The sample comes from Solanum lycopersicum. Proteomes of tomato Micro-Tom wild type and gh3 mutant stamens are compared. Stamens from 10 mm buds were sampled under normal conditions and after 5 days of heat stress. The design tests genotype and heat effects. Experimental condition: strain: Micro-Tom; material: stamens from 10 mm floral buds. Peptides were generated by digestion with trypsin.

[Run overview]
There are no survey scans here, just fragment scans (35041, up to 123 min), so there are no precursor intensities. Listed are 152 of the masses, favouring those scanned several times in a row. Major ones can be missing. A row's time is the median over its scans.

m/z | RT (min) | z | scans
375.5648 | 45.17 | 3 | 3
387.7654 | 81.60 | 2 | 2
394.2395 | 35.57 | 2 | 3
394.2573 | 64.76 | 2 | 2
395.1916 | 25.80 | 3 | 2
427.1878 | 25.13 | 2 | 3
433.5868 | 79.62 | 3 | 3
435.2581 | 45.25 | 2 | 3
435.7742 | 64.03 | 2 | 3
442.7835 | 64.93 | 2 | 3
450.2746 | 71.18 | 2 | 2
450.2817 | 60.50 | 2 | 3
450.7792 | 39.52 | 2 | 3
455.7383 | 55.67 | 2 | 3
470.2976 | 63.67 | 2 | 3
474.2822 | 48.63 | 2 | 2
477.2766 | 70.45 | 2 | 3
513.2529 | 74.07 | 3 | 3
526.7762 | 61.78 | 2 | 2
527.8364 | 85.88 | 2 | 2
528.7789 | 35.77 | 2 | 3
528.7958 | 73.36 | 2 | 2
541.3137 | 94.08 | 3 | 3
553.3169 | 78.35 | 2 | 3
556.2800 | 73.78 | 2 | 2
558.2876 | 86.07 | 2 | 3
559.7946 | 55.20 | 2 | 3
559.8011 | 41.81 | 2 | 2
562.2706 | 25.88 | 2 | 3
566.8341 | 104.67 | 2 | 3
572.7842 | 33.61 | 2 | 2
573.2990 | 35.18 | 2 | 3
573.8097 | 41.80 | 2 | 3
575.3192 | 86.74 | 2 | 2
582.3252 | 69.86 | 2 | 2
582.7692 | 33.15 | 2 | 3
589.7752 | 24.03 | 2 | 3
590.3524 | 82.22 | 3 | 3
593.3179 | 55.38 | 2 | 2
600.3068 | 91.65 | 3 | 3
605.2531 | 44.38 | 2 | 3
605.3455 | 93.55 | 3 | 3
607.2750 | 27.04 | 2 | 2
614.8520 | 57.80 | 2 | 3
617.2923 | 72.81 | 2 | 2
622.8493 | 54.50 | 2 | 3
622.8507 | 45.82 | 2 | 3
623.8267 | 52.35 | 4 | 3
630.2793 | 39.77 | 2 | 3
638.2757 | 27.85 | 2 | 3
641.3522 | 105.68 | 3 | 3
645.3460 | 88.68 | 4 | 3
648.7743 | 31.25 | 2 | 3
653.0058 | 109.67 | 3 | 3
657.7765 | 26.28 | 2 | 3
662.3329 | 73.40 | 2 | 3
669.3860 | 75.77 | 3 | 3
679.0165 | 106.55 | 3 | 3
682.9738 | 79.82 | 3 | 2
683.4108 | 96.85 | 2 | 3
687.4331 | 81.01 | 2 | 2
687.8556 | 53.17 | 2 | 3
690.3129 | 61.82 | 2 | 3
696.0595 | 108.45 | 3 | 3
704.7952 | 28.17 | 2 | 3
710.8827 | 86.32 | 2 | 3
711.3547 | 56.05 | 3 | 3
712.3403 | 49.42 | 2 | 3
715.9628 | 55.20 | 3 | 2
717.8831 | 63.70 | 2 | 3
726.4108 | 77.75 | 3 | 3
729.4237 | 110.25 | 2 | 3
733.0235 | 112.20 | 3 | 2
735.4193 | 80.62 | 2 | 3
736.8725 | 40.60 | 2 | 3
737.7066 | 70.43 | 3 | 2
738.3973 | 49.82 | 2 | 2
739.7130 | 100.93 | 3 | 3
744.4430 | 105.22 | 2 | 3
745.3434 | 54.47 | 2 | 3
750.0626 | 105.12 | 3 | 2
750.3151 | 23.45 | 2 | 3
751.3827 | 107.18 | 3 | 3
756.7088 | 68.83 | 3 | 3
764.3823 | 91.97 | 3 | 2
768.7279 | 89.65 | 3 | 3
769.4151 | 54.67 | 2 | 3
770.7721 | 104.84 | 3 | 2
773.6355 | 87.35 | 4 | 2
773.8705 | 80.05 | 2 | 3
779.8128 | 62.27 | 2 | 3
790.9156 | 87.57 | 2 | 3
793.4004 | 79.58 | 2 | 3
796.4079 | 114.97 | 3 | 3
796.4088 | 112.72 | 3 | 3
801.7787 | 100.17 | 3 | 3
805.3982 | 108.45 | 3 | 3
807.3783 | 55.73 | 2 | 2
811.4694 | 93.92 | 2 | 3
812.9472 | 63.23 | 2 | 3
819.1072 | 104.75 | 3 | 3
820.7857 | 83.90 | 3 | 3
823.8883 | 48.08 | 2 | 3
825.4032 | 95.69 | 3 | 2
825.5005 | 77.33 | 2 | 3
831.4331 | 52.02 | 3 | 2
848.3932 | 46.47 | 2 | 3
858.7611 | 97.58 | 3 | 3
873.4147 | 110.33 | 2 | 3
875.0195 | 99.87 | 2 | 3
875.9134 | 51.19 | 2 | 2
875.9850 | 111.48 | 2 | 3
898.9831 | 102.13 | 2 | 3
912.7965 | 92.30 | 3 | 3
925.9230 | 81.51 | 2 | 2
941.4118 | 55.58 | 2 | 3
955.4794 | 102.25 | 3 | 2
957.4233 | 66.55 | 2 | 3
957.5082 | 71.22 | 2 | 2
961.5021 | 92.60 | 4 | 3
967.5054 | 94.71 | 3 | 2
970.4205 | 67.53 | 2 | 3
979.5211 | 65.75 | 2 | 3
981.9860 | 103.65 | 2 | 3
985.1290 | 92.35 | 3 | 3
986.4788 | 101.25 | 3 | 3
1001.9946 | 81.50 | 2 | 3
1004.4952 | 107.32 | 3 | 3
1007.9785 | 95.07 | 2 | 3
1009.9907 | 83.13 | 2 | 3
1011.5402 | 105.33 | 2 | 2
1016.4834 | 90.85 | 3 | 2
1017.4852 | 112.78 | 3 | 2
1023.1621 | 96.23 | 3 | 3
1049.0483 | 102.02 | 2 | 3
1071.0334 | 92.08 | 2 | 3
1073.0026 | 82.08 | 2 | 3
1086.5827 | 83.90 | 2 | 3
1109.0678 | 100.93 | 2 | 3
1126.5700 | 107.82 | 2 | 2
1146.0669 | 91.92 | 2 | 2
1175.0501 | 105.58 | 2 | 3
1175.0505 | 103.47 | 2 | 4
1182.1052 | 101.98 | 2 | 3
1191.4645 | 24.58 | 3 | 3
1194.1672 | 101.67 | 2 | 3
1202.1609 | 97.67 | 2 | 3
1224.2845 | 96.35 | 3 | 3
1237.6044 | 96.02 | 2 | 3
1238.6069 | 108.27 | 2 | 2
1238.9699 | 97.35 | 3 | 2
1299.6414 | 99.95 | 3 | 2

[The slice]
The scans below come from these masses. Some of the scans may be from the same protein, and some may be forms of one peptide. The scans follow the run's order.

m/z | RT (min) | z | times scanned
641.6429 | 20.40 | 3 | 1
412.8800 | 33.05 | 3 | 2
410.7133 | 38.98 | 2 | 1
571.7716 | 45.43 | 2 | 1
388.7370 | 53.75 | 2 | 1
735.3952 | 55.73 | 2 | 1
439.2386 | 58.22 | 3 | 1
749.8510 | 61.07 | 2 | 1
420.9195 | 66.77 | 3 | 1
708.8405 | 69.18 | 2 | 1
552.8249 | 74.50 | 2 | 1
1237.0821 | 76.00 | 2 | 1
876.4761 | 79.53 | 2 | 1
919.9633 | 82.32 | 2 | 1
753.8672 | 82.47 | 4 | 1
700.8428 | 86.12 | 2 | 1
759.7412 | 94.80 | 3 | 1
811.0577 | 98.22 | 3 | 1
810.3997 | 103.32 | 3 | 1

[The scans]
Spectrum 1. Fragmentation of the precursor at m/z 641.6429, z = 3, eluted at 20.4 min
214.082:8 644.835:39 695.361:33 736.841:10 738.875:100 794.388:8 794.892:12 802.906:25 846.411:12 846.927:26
Best hit: GSSSQSTSSSTTRPGTAAPR
Assignment confidence: 90%
From: Protein transport protein Sec61 subunit beta (LOC101245464, A0A3Q7GQJ1)
Identified fragments:
y15^2 738.875
y13^2 644.835
y14^2 695.361
y16^2 802.906
y16-17^2+i 794.892
y17^2 846.411
y16-17^2 794.388
b3-18 214.082

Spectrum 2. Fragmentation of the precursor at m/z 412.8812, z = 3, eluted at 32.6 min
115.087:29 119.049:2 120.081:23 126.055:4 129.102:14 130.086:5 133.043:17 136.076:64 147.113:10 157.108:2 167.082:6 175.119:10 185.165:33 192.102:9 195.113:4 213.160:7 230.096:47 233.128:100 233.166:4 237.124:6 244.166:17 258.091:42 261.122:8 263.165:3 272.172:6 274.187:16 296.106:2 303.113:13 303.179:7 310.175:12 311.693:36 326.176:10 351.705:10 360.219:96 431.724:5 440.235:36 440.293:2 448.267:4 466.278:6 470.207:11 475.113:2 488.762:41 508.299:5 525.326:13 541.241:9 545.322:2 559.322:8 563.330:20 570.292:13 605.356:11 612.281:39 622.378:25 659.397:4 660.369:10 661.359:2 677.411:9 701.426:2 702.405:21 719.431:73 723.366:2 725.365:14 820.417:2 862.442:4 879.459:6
Best hit: no reliable match

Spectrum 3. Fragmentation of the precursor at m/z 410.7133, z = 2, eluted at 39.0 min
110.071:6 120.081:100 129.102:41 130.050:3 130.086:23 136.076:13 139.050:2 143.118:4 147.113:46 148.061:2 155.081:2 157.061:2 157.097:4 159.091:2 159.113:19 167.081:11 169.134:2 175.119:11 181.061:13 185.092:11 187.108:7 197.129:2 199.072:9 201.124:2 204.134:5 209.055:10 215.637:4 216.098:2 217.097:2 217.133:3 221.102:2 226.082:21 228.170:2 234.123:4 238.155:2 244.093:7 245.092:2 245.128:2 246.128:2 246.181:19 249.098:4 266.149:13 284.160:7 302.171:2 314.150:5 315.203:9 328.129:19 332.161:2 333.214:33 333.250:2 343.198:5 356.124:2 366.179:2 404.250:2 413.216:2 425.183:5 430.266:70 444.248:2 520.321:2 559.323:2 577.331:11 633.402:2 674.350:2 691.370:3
Best hit: ENFPSVK
Assignment confidence: 99%
From: ATP citrate synthase (LOC101267503, A0A3Q7JEL1)
Identified fragments:
F immonium 120.081
y4 430.266
y1 147.113
y1-18 129.102
y3 333.214
y1-17 130.086
b2-18 226.082
y2 246.181
SV-28 internal 159.113
PSV-18 internal 266.149
y5 577.331
PS-18 internal 167.081
PS internal 185.092
y3-18 315.203
PSV internal 284.160
b2 244.093
SV internal 187.108
FPS-18 internal 314.150
PS-28 internal 157.097
y4^2 215.637
FP-28 internal 217.133
FPS internal 332.161
a2 216.098
y2-18 228.170
FP internal 245.128
y6-17 674.350
y5-18 559.323

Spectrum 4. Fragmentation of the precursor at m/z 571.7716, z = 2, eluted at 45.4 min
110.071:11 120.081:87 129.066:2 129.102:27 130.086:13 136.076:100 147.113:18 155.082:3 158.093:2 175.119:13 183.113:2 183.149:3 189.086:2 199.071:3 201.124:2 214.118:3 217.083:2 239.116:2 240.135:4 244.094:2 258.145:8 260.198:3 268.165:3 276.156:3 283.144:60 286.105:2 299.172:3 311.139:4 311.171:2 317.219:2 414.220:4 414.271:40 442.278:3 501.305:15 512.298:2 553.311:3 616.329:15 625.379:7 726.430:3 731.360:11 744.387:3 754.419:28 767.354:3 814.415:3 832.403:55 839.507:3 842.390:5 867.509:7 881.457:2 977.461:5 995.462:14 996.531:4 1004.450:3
Best hit: FYTDDSPGLK
Assignment confidence: 99%
From: Protein transport protein Sec61 subunit beta (LOC101245464, A0A3Q7GQJ1)
Identified fragments:
Y immonium 136.076
F immonium 120.081
a2 283.144
y8 832.403
y4 414.271
y1-18 129.102
y1 147.113
y6 616.329
y5 501.305
y9 995.462
y1-17 130.086
y7 731.360
y9-18 977.461
b2 311.139
PGL internal 268.165
TD-18 internal 199.071
PG internal 155.082
y2 260.198
TD-28 internal 189.086
y3 317.219
TD internal 217.083

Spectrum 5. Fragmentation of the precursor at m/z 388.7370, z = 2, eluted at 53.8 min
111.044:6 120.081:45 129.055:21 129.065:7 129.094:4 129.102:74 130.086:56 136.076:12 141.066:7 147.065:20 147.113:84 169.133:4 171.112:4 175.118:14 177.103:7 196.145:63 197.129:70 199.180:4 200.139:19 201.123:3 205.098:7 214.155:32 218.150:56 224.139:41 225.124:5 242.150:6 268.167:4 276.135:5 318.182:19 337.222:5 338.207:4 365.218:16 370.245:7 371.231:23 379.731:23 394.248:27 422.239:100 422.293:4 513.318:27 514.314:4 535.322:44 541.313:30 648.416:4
Best hit: QLIGFAK
Assignment confidence: 99%
From: ATP citrate synthase (LOC101267503, A0A3Q7JEL1)
Identified fragments:
y4 422.239
y1 147.113
y1-18 129.102
y2 218.150
y1-17 130.086
F immonium 120.081
y5 535.322
b2-18 224.139
a2 214.155
b5-18 541.313
b4-18 394.248
parent-18^2 379.731
y2-18 200.139
IGF internal 318.182
y3 365.218
GF internal 205.098
GF-28 internal 177.103
b2 242.150
b3-18 337.222
b2-17 225.124
GFA internal 276.135
b3-17 338.207
y5^2 268.167
IG internal 171.112
y2-17 201.123

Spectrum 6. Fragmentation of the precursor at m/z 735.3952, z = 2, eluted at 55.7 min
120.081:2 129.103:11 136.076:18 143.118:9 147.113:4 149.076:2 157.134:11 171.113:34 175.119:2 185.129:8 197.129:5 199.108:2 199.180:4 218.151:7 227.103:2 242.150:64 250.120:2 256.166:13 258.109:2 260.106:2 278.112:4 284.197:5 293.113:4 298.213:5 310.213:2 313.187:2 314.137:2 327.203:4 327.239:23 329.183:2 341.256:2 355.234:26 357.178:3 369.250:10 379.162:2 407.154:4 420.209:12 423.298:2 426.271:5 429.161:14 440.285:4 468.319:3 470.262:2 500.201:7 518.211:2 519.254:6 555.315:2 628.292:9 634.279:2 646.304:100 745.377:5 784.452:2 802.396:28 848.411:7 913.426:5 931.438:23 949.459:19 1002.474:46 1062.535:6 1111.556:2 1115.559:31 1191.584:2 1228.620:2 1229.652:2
Best hit: VAAIIAEGVPESDAK
Assignment confidence: 99%
From: a variant or close relative of ATP citrate synthase (LOC101267503, A0A3Q7JEL1)
Identified fragments:
y6 646.304
b3 242.150
y10 1002.474
b2 171.113
y11 1115.559
y8 802.396
b4 355.234
y9 931.438
a4 327.239
PESD internal 429.161
AAI internal 256.166
y4 420.209
AI-28 internal 157.134
y1-18 129.103
AAII internal 369.250
a2 143.118
y6-18 628.292
AI internal 185.129
y2 218.151
PESDA internal 500.201
y7 745.377
VP internal 197.129
AII internal 298.213
y9-18 913.426
y1 147.113
b5 468.319
AEGV internal 357.178
PES internal 314.137
PE internal 227.103
AEG internal 258.109
PE-28 internal 199.108
Further peaks fit a co-eluting peptide: GGYEITITDASEGR/2 at m/z 734.85, with y1 175.119, b3 278.112, b4 407.154, y5 519.254, y6 634.279, y8 848.411, y9 949.459, y11 1191.584

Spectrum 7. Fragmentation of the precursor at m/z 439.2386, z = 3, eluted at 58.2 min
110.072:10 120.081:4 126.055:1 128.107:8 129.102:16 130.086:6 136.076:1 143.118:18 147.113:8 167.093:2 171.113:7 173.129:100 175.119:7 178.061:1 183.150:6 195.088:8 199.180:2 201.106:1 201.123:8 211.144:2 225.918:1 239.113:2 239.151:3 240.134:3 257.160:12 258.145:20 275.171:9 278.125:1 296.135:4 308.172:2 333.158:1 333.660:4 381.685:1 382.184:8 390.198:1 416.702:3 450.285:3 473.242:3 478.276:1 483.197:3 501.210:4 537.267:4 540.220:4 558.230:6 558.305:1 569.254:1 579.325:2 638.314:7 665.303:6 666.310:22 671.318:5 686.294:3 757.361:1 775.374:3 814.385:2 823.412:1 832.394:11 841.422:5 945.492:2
Best hit: SIGLIGHTFDQK
Assignment confidence: 99%
From: ATP citrate synthase (LOC101267503, A0A3Q7JEL1)
Identified fragments:
a2 173.129
b3 258.145
IG-28 internal 143.118
y1-18 129.102
y2-18 257.160
y7 832.394
H immonium 110.072
y2 275.171
b2 201.123
GH internal 195.088
y1 147.113
y5 638.314
IG internal 171.113
y1-17 130.086
F immonium 120.081
y4 537.267
HTFD internal 501.210
GHT internal 296.135
b3-18 240.134
y6 775.374
y7^2 416.702
y8^2 473.242
IGH internal 308.172
HT internal 239.113
y7-18 814.385
GH-28 internal 167.093
GHT-18 internal 278.125
y6-18 757.361
y3 390.198

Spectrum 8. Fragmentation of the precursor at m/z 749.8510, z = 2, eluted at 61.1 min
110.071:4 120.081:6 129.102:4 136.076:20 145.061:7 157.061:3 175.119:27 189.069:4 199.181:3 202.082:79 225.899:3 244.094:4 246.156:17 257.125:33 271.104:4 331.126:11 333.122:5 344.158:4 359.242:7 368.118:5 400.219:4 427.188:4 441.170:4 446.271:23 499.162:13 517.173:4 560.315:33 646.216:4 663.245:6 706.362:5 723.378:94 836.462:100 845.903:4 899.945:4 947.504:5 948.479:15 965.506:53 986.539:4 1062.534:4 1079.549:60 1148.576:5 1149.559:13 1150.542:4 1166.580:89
Best hit: SGGMSNELYNSIAR
Assignment confidence: 99%
From: a variant or close relative of ATP citrate synthase (LOC101267503, A0A3Q7JEL1)
Identified fragments:
y7 836.462
y6 723.378
y10 1166.580
b3 202.082
y9 1079.549
y8 965.506
y5 560.315
y1 175.119
y4 446.271
Y immonium 136.076
y2 246.156
y8-17 948.479
y10-17 1149.559
SNE internal 331.126
b2 145.061
y3 359.242
b7 663.245
b4 333.122
y10-18 1148.576
b6-17 517.173
GM internal 189.069
NE internal 244.094
b7-17 646.216

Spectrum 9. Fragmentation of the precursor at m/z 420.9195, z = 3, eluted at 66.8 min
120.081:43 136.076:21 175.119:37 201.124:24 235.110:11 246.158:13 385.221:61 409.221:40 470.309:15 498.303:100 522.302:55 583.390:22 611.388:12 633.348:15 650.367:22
Best hit: RVELLQLYAR
Assignment confidence: 99%
From: ATP citrate synthase (LOC101267503, A0A3Q7JEL1)
Identified fragments:
b4 498.303
b3 385.221
y4 522.302
b2-17^2 120.081
y3 409.221
y1 175.119
a5 583.390
y5 650.367
Y immonium 136.076
a4 470.309
y2 246.158
b5 611.388
YA internal 235.110

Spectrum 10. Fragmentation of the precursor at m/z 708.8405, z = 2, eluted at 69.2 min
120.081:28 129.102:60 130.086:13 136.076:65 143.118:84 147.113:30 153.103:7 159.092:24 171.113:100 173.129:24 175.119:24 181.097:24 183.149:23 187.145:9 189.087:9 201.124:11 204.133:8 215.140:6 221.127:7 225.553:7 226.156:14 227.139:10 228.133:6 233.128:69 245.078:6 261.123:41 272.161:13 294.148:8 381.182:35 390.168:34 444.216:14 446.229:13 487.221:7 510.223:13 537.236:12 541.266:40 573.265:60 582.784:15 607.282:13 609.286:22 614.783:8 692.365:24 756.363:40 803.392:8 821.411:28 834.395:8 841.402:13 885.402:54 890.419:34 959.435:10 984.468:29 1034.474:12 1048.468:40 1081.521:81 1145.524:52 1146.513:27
Best hit: GLTPYEFVESM(+15.99)K
Assignment confidence: 99%
From: ATP citrate synthase (LOC101267503, A0A3Q7JEL1)
Identified fragments:
b2 171.113
a2 143.118
y9-64 1081.521
PY-28 internal 233.128
Y immonium 136.076
y1-18 129.102
y9^2 573.265
y7 885.402
y9 1145.524
PY internal 261.123
y8 1048.468
y9-64^2 541.266
y6 756.363
y3 381.182
PYE internal 390.168
y1 147.113
y8-64 984.468
F immonium 120.081
y6-64 692.365
y5 609.286
y1-17 130.086
y4 510.223
b3 272.161
PYEF internal 537.236
LT-28 internal 187.145
y2 294.148
y10-18^2 614.783
b2-18 153.103
LT internal 215.140

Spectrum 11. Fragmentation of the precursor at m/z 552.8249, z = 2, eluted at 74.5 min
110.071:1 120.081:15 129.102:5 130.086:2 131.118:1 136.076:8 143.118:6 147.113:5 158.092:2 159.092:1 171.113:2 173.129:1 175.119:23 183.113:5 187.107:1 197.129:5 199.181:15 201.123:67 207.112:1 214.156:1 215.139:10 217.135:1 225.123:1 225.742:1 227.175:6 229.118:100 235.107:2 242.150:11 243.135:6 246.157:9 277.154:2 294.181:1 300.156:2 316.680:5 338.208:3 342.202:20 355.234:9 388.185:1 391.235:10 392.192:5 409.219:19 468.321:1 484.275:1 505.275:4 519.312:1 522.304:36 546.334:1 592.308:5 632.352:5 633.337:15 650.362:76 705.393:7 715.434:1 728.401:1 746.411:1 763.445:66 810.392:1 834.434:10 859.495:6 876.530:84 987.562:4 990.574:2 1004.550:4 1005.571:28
Compared with scan 9, the neutral mass is about 156.10 Da lighter. The peaks in common include that scan's y1, y2, y3, y4 and y5. Shifted by that mass: scan 9's b3 to 229.118 (b2 here), b4 to 342.202 (b3 here).
Best hit: VELLQLYAR
Assignment confidence: 99%
From: ATP citrate synthase (LOC101267503, A0A3Q7JEL1)
Identified fragments:
b2 229.118
y7 876.530
y5 650.362
a2 201.123
y6 763.445
y4 522.304
y8 1005.571
y1 175.119
b3 342.202
y3 409.219
LL-28 internal 199.181
y5-17 633.337
LQ internal 242.150
EL-28 internal 215.139
y2 246.157
LLQ internal 355.234
Y immonium 136.076
EL internal 243.135
b7 859.495
LL internal 227.175
y3-17 392.192
y4-17 505.275
y8-18 987.562
y1-17 158.092
YA internal 235.107
LY internal 277.154
EL-18 internal 225.123
YA-28 internal 207.112
LLQL internal 468.321
LQ-28 internal 214.156
ELLQ internal 484.275

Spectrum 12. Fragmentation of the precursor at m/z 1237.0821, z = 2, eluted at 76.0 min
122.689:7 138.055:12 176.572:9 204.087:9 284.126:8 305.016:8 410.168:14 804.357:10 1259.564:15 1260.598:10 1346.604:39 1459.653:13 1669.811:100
Best hit: not identified

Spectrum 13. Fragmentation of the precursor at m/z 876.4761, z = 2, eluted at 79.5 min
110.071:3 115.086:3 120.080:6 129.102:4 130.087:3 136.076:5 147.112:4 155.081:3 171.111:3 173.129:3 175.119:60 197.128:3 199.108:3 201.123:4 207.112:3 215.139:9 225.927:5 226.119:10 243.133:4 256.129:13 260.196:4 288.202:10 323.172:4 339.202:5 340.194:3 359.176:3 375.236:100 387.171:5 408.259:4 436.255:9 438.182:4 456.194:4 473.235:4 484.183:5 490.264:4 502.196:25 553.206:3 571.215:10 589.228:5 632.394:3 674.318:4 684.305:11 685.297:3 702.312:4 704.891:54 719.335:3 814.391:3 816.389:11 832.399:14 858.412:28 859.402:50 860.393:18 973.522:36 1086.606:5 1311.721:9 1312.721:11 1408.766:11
Best hit: EITPPQIPEDLSTAIK
Assignment confidence: 99%
From: a variant or close relative of ATP citrate synthase (LOC101267503, A0A3Q7JEL1)
Identified fragments:
y13^2 704.891
y9 973.522
y13 1408.766
y12+i 1312.721
a2 215.139
PPQI internal 436.255
y12 1311.721
y10 1086.606
PQI internal 339.202
y1-18 129.102
y1 147.112
b2 243.133
PPQ internal 323.172
y2 260.196
y6 632.394
y1-17 130.087

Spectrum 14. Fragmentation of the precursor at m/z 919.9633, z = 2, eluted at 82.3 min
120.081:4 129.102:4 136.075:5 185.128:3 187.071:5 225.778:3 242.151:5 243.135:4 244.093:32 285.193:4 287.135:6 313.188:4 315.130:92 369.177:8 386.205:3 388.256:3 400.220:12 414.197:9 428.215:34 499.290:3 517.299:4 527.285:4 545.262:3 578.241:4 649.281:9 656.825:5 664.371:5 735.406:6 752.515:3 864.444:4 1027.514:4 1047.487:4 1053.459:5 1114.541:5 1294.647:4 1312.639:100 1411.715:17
Best hit: DAGAIVPTSYEAFEGAIK
Assignment confidence: 99%
From: a variant or close relative of ATP citrate synthase (LOC101267503, A0A3Q7JEL1)
Identified fragments:
y12 1312.639
b4 315.130
b5 428.215
b3 244.093
y13 1411.715
a5 400.220
PTSYEA internal 649.281
y7 735.406
a4 287.135
b2 187.071
y10 1114.541
Y immonium 136.075
y6 664.371
y12^2 656.825
GAI internal 242.151
F immonium 120.081
y1-18 129.102
y9 1027.514
AGAI internal 313.188
y5 517.299
y8 864.444
b6 527.285
y5-18 499.290
y4 388.256
AI internal 185.128

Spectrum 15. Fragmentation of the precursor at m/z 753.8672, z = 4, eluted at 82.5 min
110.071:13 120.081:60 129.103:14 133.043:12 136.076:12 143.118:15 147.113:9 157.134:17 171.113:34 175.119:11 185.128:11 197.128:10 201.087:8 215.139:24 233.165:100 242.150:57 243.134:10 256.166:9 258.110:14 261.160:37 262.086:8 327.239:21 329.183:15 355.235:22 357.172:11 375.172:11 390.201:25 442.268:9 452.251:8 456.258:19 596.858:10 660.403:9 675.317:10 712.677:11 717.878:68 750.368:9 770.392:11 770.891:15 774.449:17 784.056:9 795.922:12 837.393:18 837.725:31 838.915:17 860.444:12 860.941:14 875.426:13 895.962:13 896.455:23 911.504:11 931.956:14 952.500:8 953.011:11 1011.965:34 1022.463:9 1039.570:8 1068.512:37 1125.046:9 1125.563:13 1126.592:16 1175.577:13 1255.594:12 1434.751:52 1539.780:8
Best hit: FIEIC(+57.02)TLLC(+57.02)ADHGPC(+57.02)VSGAHNTIVTAR
Assignment confidence: 99%
From: ATP citrate synthase (LOC101267503, A0A3Q7JEL1)
Identified fragments:
a2 233.165
F immonium 120.081
y20^2 1068.512
b2 261.160
y19^2 1011.965
y23^3+i 837.725
b3 390.201
TL internal 215.139
y8^2 456.258
y23^3 837.393
y7 774.449
y16^2 838.915
y11 1126.592
NTI internal 329.183
y15^2+i 770.891
y18^2 931.956
y22^2 1175.577
H immonium 110.071
C(cam) immonium 133.043
y23^2 1255.594
y8 911.504
y1 175.119
y20^3 712.677
IC(+57.02)T internal 375.172
y15^2 770.392
TL-18 internal 197.128
IE internal 243.134
y21^3 750.368
y21^2 1125.046
y22^3 784.056
y6 660.403
y10 1039.570
y15 1539.780
C(+57.02)T internal 262.086

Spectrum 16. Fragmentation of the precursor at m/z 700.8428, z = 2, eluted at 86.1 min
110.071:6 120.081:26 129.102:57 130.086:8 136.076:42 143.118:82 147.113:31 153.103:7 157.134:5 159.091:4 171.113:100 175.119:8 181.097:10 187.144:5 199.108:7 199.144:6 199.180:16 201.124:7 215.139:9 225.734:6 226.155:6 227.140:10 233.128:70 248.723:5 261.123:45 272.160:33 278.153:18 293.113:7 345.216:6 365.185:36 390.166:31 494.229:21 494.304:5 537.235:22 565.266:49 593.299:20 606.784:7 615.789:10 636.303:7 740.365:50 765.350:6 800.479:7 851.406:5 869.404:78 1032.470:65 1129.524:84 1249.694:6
Relative to scan 10, this peptide measures about 16.00 Da lighter. Shared peaks include that scan's b2, b3 and y1. Moved by the same mass: scan 10's y2 to 278.153, y3 to 365.185, y4 to 494.229, y5 to 593.299, y6 to 740.365.
Best hit: GLTPYEFVESMK
Assignment confidence: 99%
From: ATP citrate synthase (LOC101267503, A0A3Q7JEL1)
Identified fragments:
b2 171.113
y9 1129.524
a2 143.118
y7 869.404
PY-28 internal 233.128
y8 1032.470
y1-18 129.102
y6 740.365
y9^2 565.266
PY internal 261.123
Y immonium 136.076
y3 365.185
b3 272.160
y1 147.113
PYE internal 390.166
F immonium 120.081
PYEF internal 537.235
y4 494.229
y5 593.299
y2 278.153
y10^2 615.789
TP-18 internal 181.097
LT internal 215.139
y1-17 130.086
YE internal 293.113
PYEFV internal 636.303
b2-18 153.103
y10-18^2 606.784
TP internal 199.108
PYEFVE internal 765.350
LT-28 internal 187.144

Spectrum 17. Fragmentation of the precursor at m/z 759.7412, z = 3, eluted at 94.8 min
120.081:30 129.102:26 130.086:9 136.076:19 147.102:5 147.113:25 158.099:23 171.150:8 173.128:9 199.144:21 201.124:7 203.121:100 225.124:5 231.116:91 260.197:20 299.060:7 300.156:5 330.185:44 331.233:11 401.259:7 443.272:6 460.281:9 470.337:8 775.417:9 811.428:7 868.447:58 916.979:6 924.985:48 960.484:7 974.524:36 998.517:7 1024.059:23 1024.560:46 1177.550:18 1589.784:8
Best hit: MVVVLGELGGRDEYSLVEALK
Assignment confidence: 90%
From: a variant or close relative of ATP citrate synthase (LOC101267503, A0A3Q7JEL1)
Identified fragments:
a2 203.121
b2 231.116
y16^2 868.447
y17^2 924.985
y19^2+i 1024.560
b3 330.185
y18^2 974.524
y1-18 129.102
y1 147.113
y19^2 1024.059
VV internal 199.144
y2 260.197
Y immonium 136.076
y3 331.233
y14^2 775.417
y1-17 130.086
y4 460.281
SL-28 internal 173.128
VV-28 internal 171.150
SL internal 201.124
LGE internal 300.156

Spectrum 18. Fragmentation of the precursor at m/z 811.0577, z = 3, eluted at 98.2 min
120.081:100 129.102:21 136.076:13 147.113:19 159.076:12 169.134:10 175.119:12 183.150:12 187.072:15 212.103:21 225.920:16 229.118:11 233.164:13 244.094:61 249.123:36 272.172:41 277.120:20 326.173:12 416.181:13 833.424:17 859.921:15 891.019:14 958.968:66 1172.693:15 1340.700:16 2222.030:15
Best hit: DAGATVPTSYEAFEGAIKEAFEK
Assignment confidence: 90%
From: ATP citrate synthase (LOC101267503, A0A3Q7JEL1)
Identified fragments:
F immonium 120.081
y17^2 958.968
b3 244.094
FE-28 internal 249.123
y1-18 129.102
FE internal 277.120
y1 147.113
y15^2 859.921
b2 187.072
b5 416.181
Y immonium 136.076
a2 159.076

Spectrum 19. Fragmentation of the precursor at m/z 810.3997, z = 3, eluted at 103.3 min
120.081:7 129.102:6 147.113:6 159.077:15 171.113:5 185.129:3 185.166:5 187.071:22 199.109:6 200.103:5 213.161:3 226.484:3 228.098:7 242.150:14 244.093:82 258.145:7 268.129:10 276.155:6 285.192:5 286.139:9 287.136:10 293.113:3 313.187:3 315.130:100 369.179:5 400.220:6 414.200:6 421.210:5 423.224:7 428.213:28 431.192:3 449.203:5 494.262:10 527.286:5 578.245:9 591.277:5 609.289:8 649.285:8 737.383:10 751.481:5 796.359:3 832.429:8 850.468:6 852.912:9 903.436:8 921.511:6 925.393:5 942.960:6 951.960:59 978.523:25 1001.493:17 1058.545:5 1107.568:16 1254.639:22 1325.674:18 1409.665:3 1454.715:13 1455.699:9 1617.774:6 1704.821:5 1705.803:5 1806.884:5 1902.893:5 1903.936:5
Relative to scan 14, this peptide measures about 590.27 Da heavier. Recurring here: that scan's b2, b3, b4, b5 and b6. Shifted by that mass: that scan's y4 to 978.523 (y9 here), y5 to 1107.568 (y10 here), y6 to 1254.639 (y11 here), y7 to 1325.674 (y12 here), y8 to 1454.715 (y13 here).
Best hit: DAGAIVPTSYEAFEGAIKDAFEK
Assignment confidence: 99%
From: a variant or close relative of ATP citrate synthase (LOC101267503, A0A3Q7JEL1)
Identified fragments:
b4 315.130
b3 244.093
y17^2 951.960
b5 428.213
y9 978.523
b2 187.071
y11 1254.639
y12 1325.674
y18^2 1001.493
y10 1107.568
a2 159.077
GAI internal 242.150
y13 1454.715
a4 287.136
y6 737.383
y4 494.262
PTS-18 internal 268.129
PTSYE internal 578.245
PTS internal 286.139
y15^2 852.912
y5 609.289
PTSYEA internal 649.285
y16^2 903.436
F immonium 120.081
y2-18 258.145
y3 423.224
y7 850.468
y14 1617.774
y2 276.155
PT internal 199.109
y1 147.113
a5 400.220
y8 921.511
y1-18 129.102
y17-18^2 942.960
y15 1704.821
AGA internal 200.103
PTSY internal 449.203
b6 527.286
y5-18 591.277
IV-28 internal 185.166
PT-28 internal 171.113
AI internal 185.129
AGAI internal 313.187
YE internal 293.113
IV internal 213.161

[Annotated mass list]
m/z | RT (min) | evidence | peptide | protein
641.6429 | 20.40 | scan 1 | GSSSQSTSSSTTRPGTAAPR | Protein transport protein Sec61 subunit beta (A0A3Q7GQJ1)
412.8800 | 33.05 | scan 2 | unknown | -
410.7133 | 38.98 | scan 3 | ENFPSVK | ATP citrate synthase (A0A3Q7JEL1)
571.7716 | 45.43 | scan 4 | FYTDDSPGLK | Protein transport protein Sec61 subunit beta (A0A3Q7GQJ1)
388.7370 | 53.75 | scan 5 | QLIGFAK | ATP citrate synthase (A0A3Q7JEL1)
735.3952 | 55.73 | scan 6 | VAAIIAEGVPESDAK | a variant or close relative of ATP citrate synthase (A0A3Q7JEL1)
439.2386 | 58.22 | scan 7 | SIGLIGHTFDQK | ATP citrate synthase (A0A3Q7JEL1)
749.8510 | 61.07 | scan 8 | SGGMSNELYNSIAR | a variant or close relative of ATP citrate synthase (A0A3Q7JEL1)
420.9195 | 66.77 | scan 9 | RVELLQLYAR | ATP citrate synthase (A0A3Q7JEL1)
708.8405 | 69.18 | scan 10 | GLTPYEFVESM(+15.99)K | ATP citrate synthase (A0A3Q7JEL1)
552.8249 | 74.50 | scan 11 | VELLQLYAR | ATP citrate synthase (A0A3Q7JEL1)
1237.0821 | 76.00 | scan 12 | unknown | -
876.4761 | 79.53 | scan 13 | EITPPQIPEDLSTAIK | a variant or close relative of ATP citrate synthase (A0A3Q7JEL1)
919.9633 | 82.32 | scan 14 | DAGAIVPTSYEAFEGAIK | a variant or close relative of ATP citrate synthase (A0A3Q7JEL1)
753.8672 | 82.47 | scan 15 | FIEIC(+57.02)TLLC(+57.02)ADHGPC(+57.02)VSGAHNTIVTAR | ATP citrate synthase (A0A3Q7JEL1)
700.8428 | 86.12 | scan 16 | GLTPYEFVESMK | ATP citrate synthase (A0A3Q7JEL1)
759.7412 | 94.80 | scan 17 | MVVVLGELGGRDEYSLVEALK | a variant or close relative of ATP citrate synthase (A0A3Q7JEL1)
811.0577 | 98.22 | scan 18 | DAGATVPTSYEAFEGAIKEAFEK | ATP citrate synthase (A0A3Q7JEL1)
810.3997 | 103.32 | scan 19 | DAGAIVPTSYEAFEGAIKDAFEK | a variant or close relative of ATP citrate synthase (A0A3Q7JEL1)

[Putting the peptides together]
- Scans 1 and 4: 2 peptides of Protein transport protein Sec61 subunit beta (LOC101245464, A0A3Q7GQJ1). These scans cover residues 4-23 and 64-73 of its 112 residues.
- Scans 3, 5, 6, 7, 8, 9, 10, 11, 13, 14, 15, 16, 17, 18 and 19: 14 peptides of ATP citrate synthase (LOC101267503, A0A3Q7JEL1) or of its close relatives.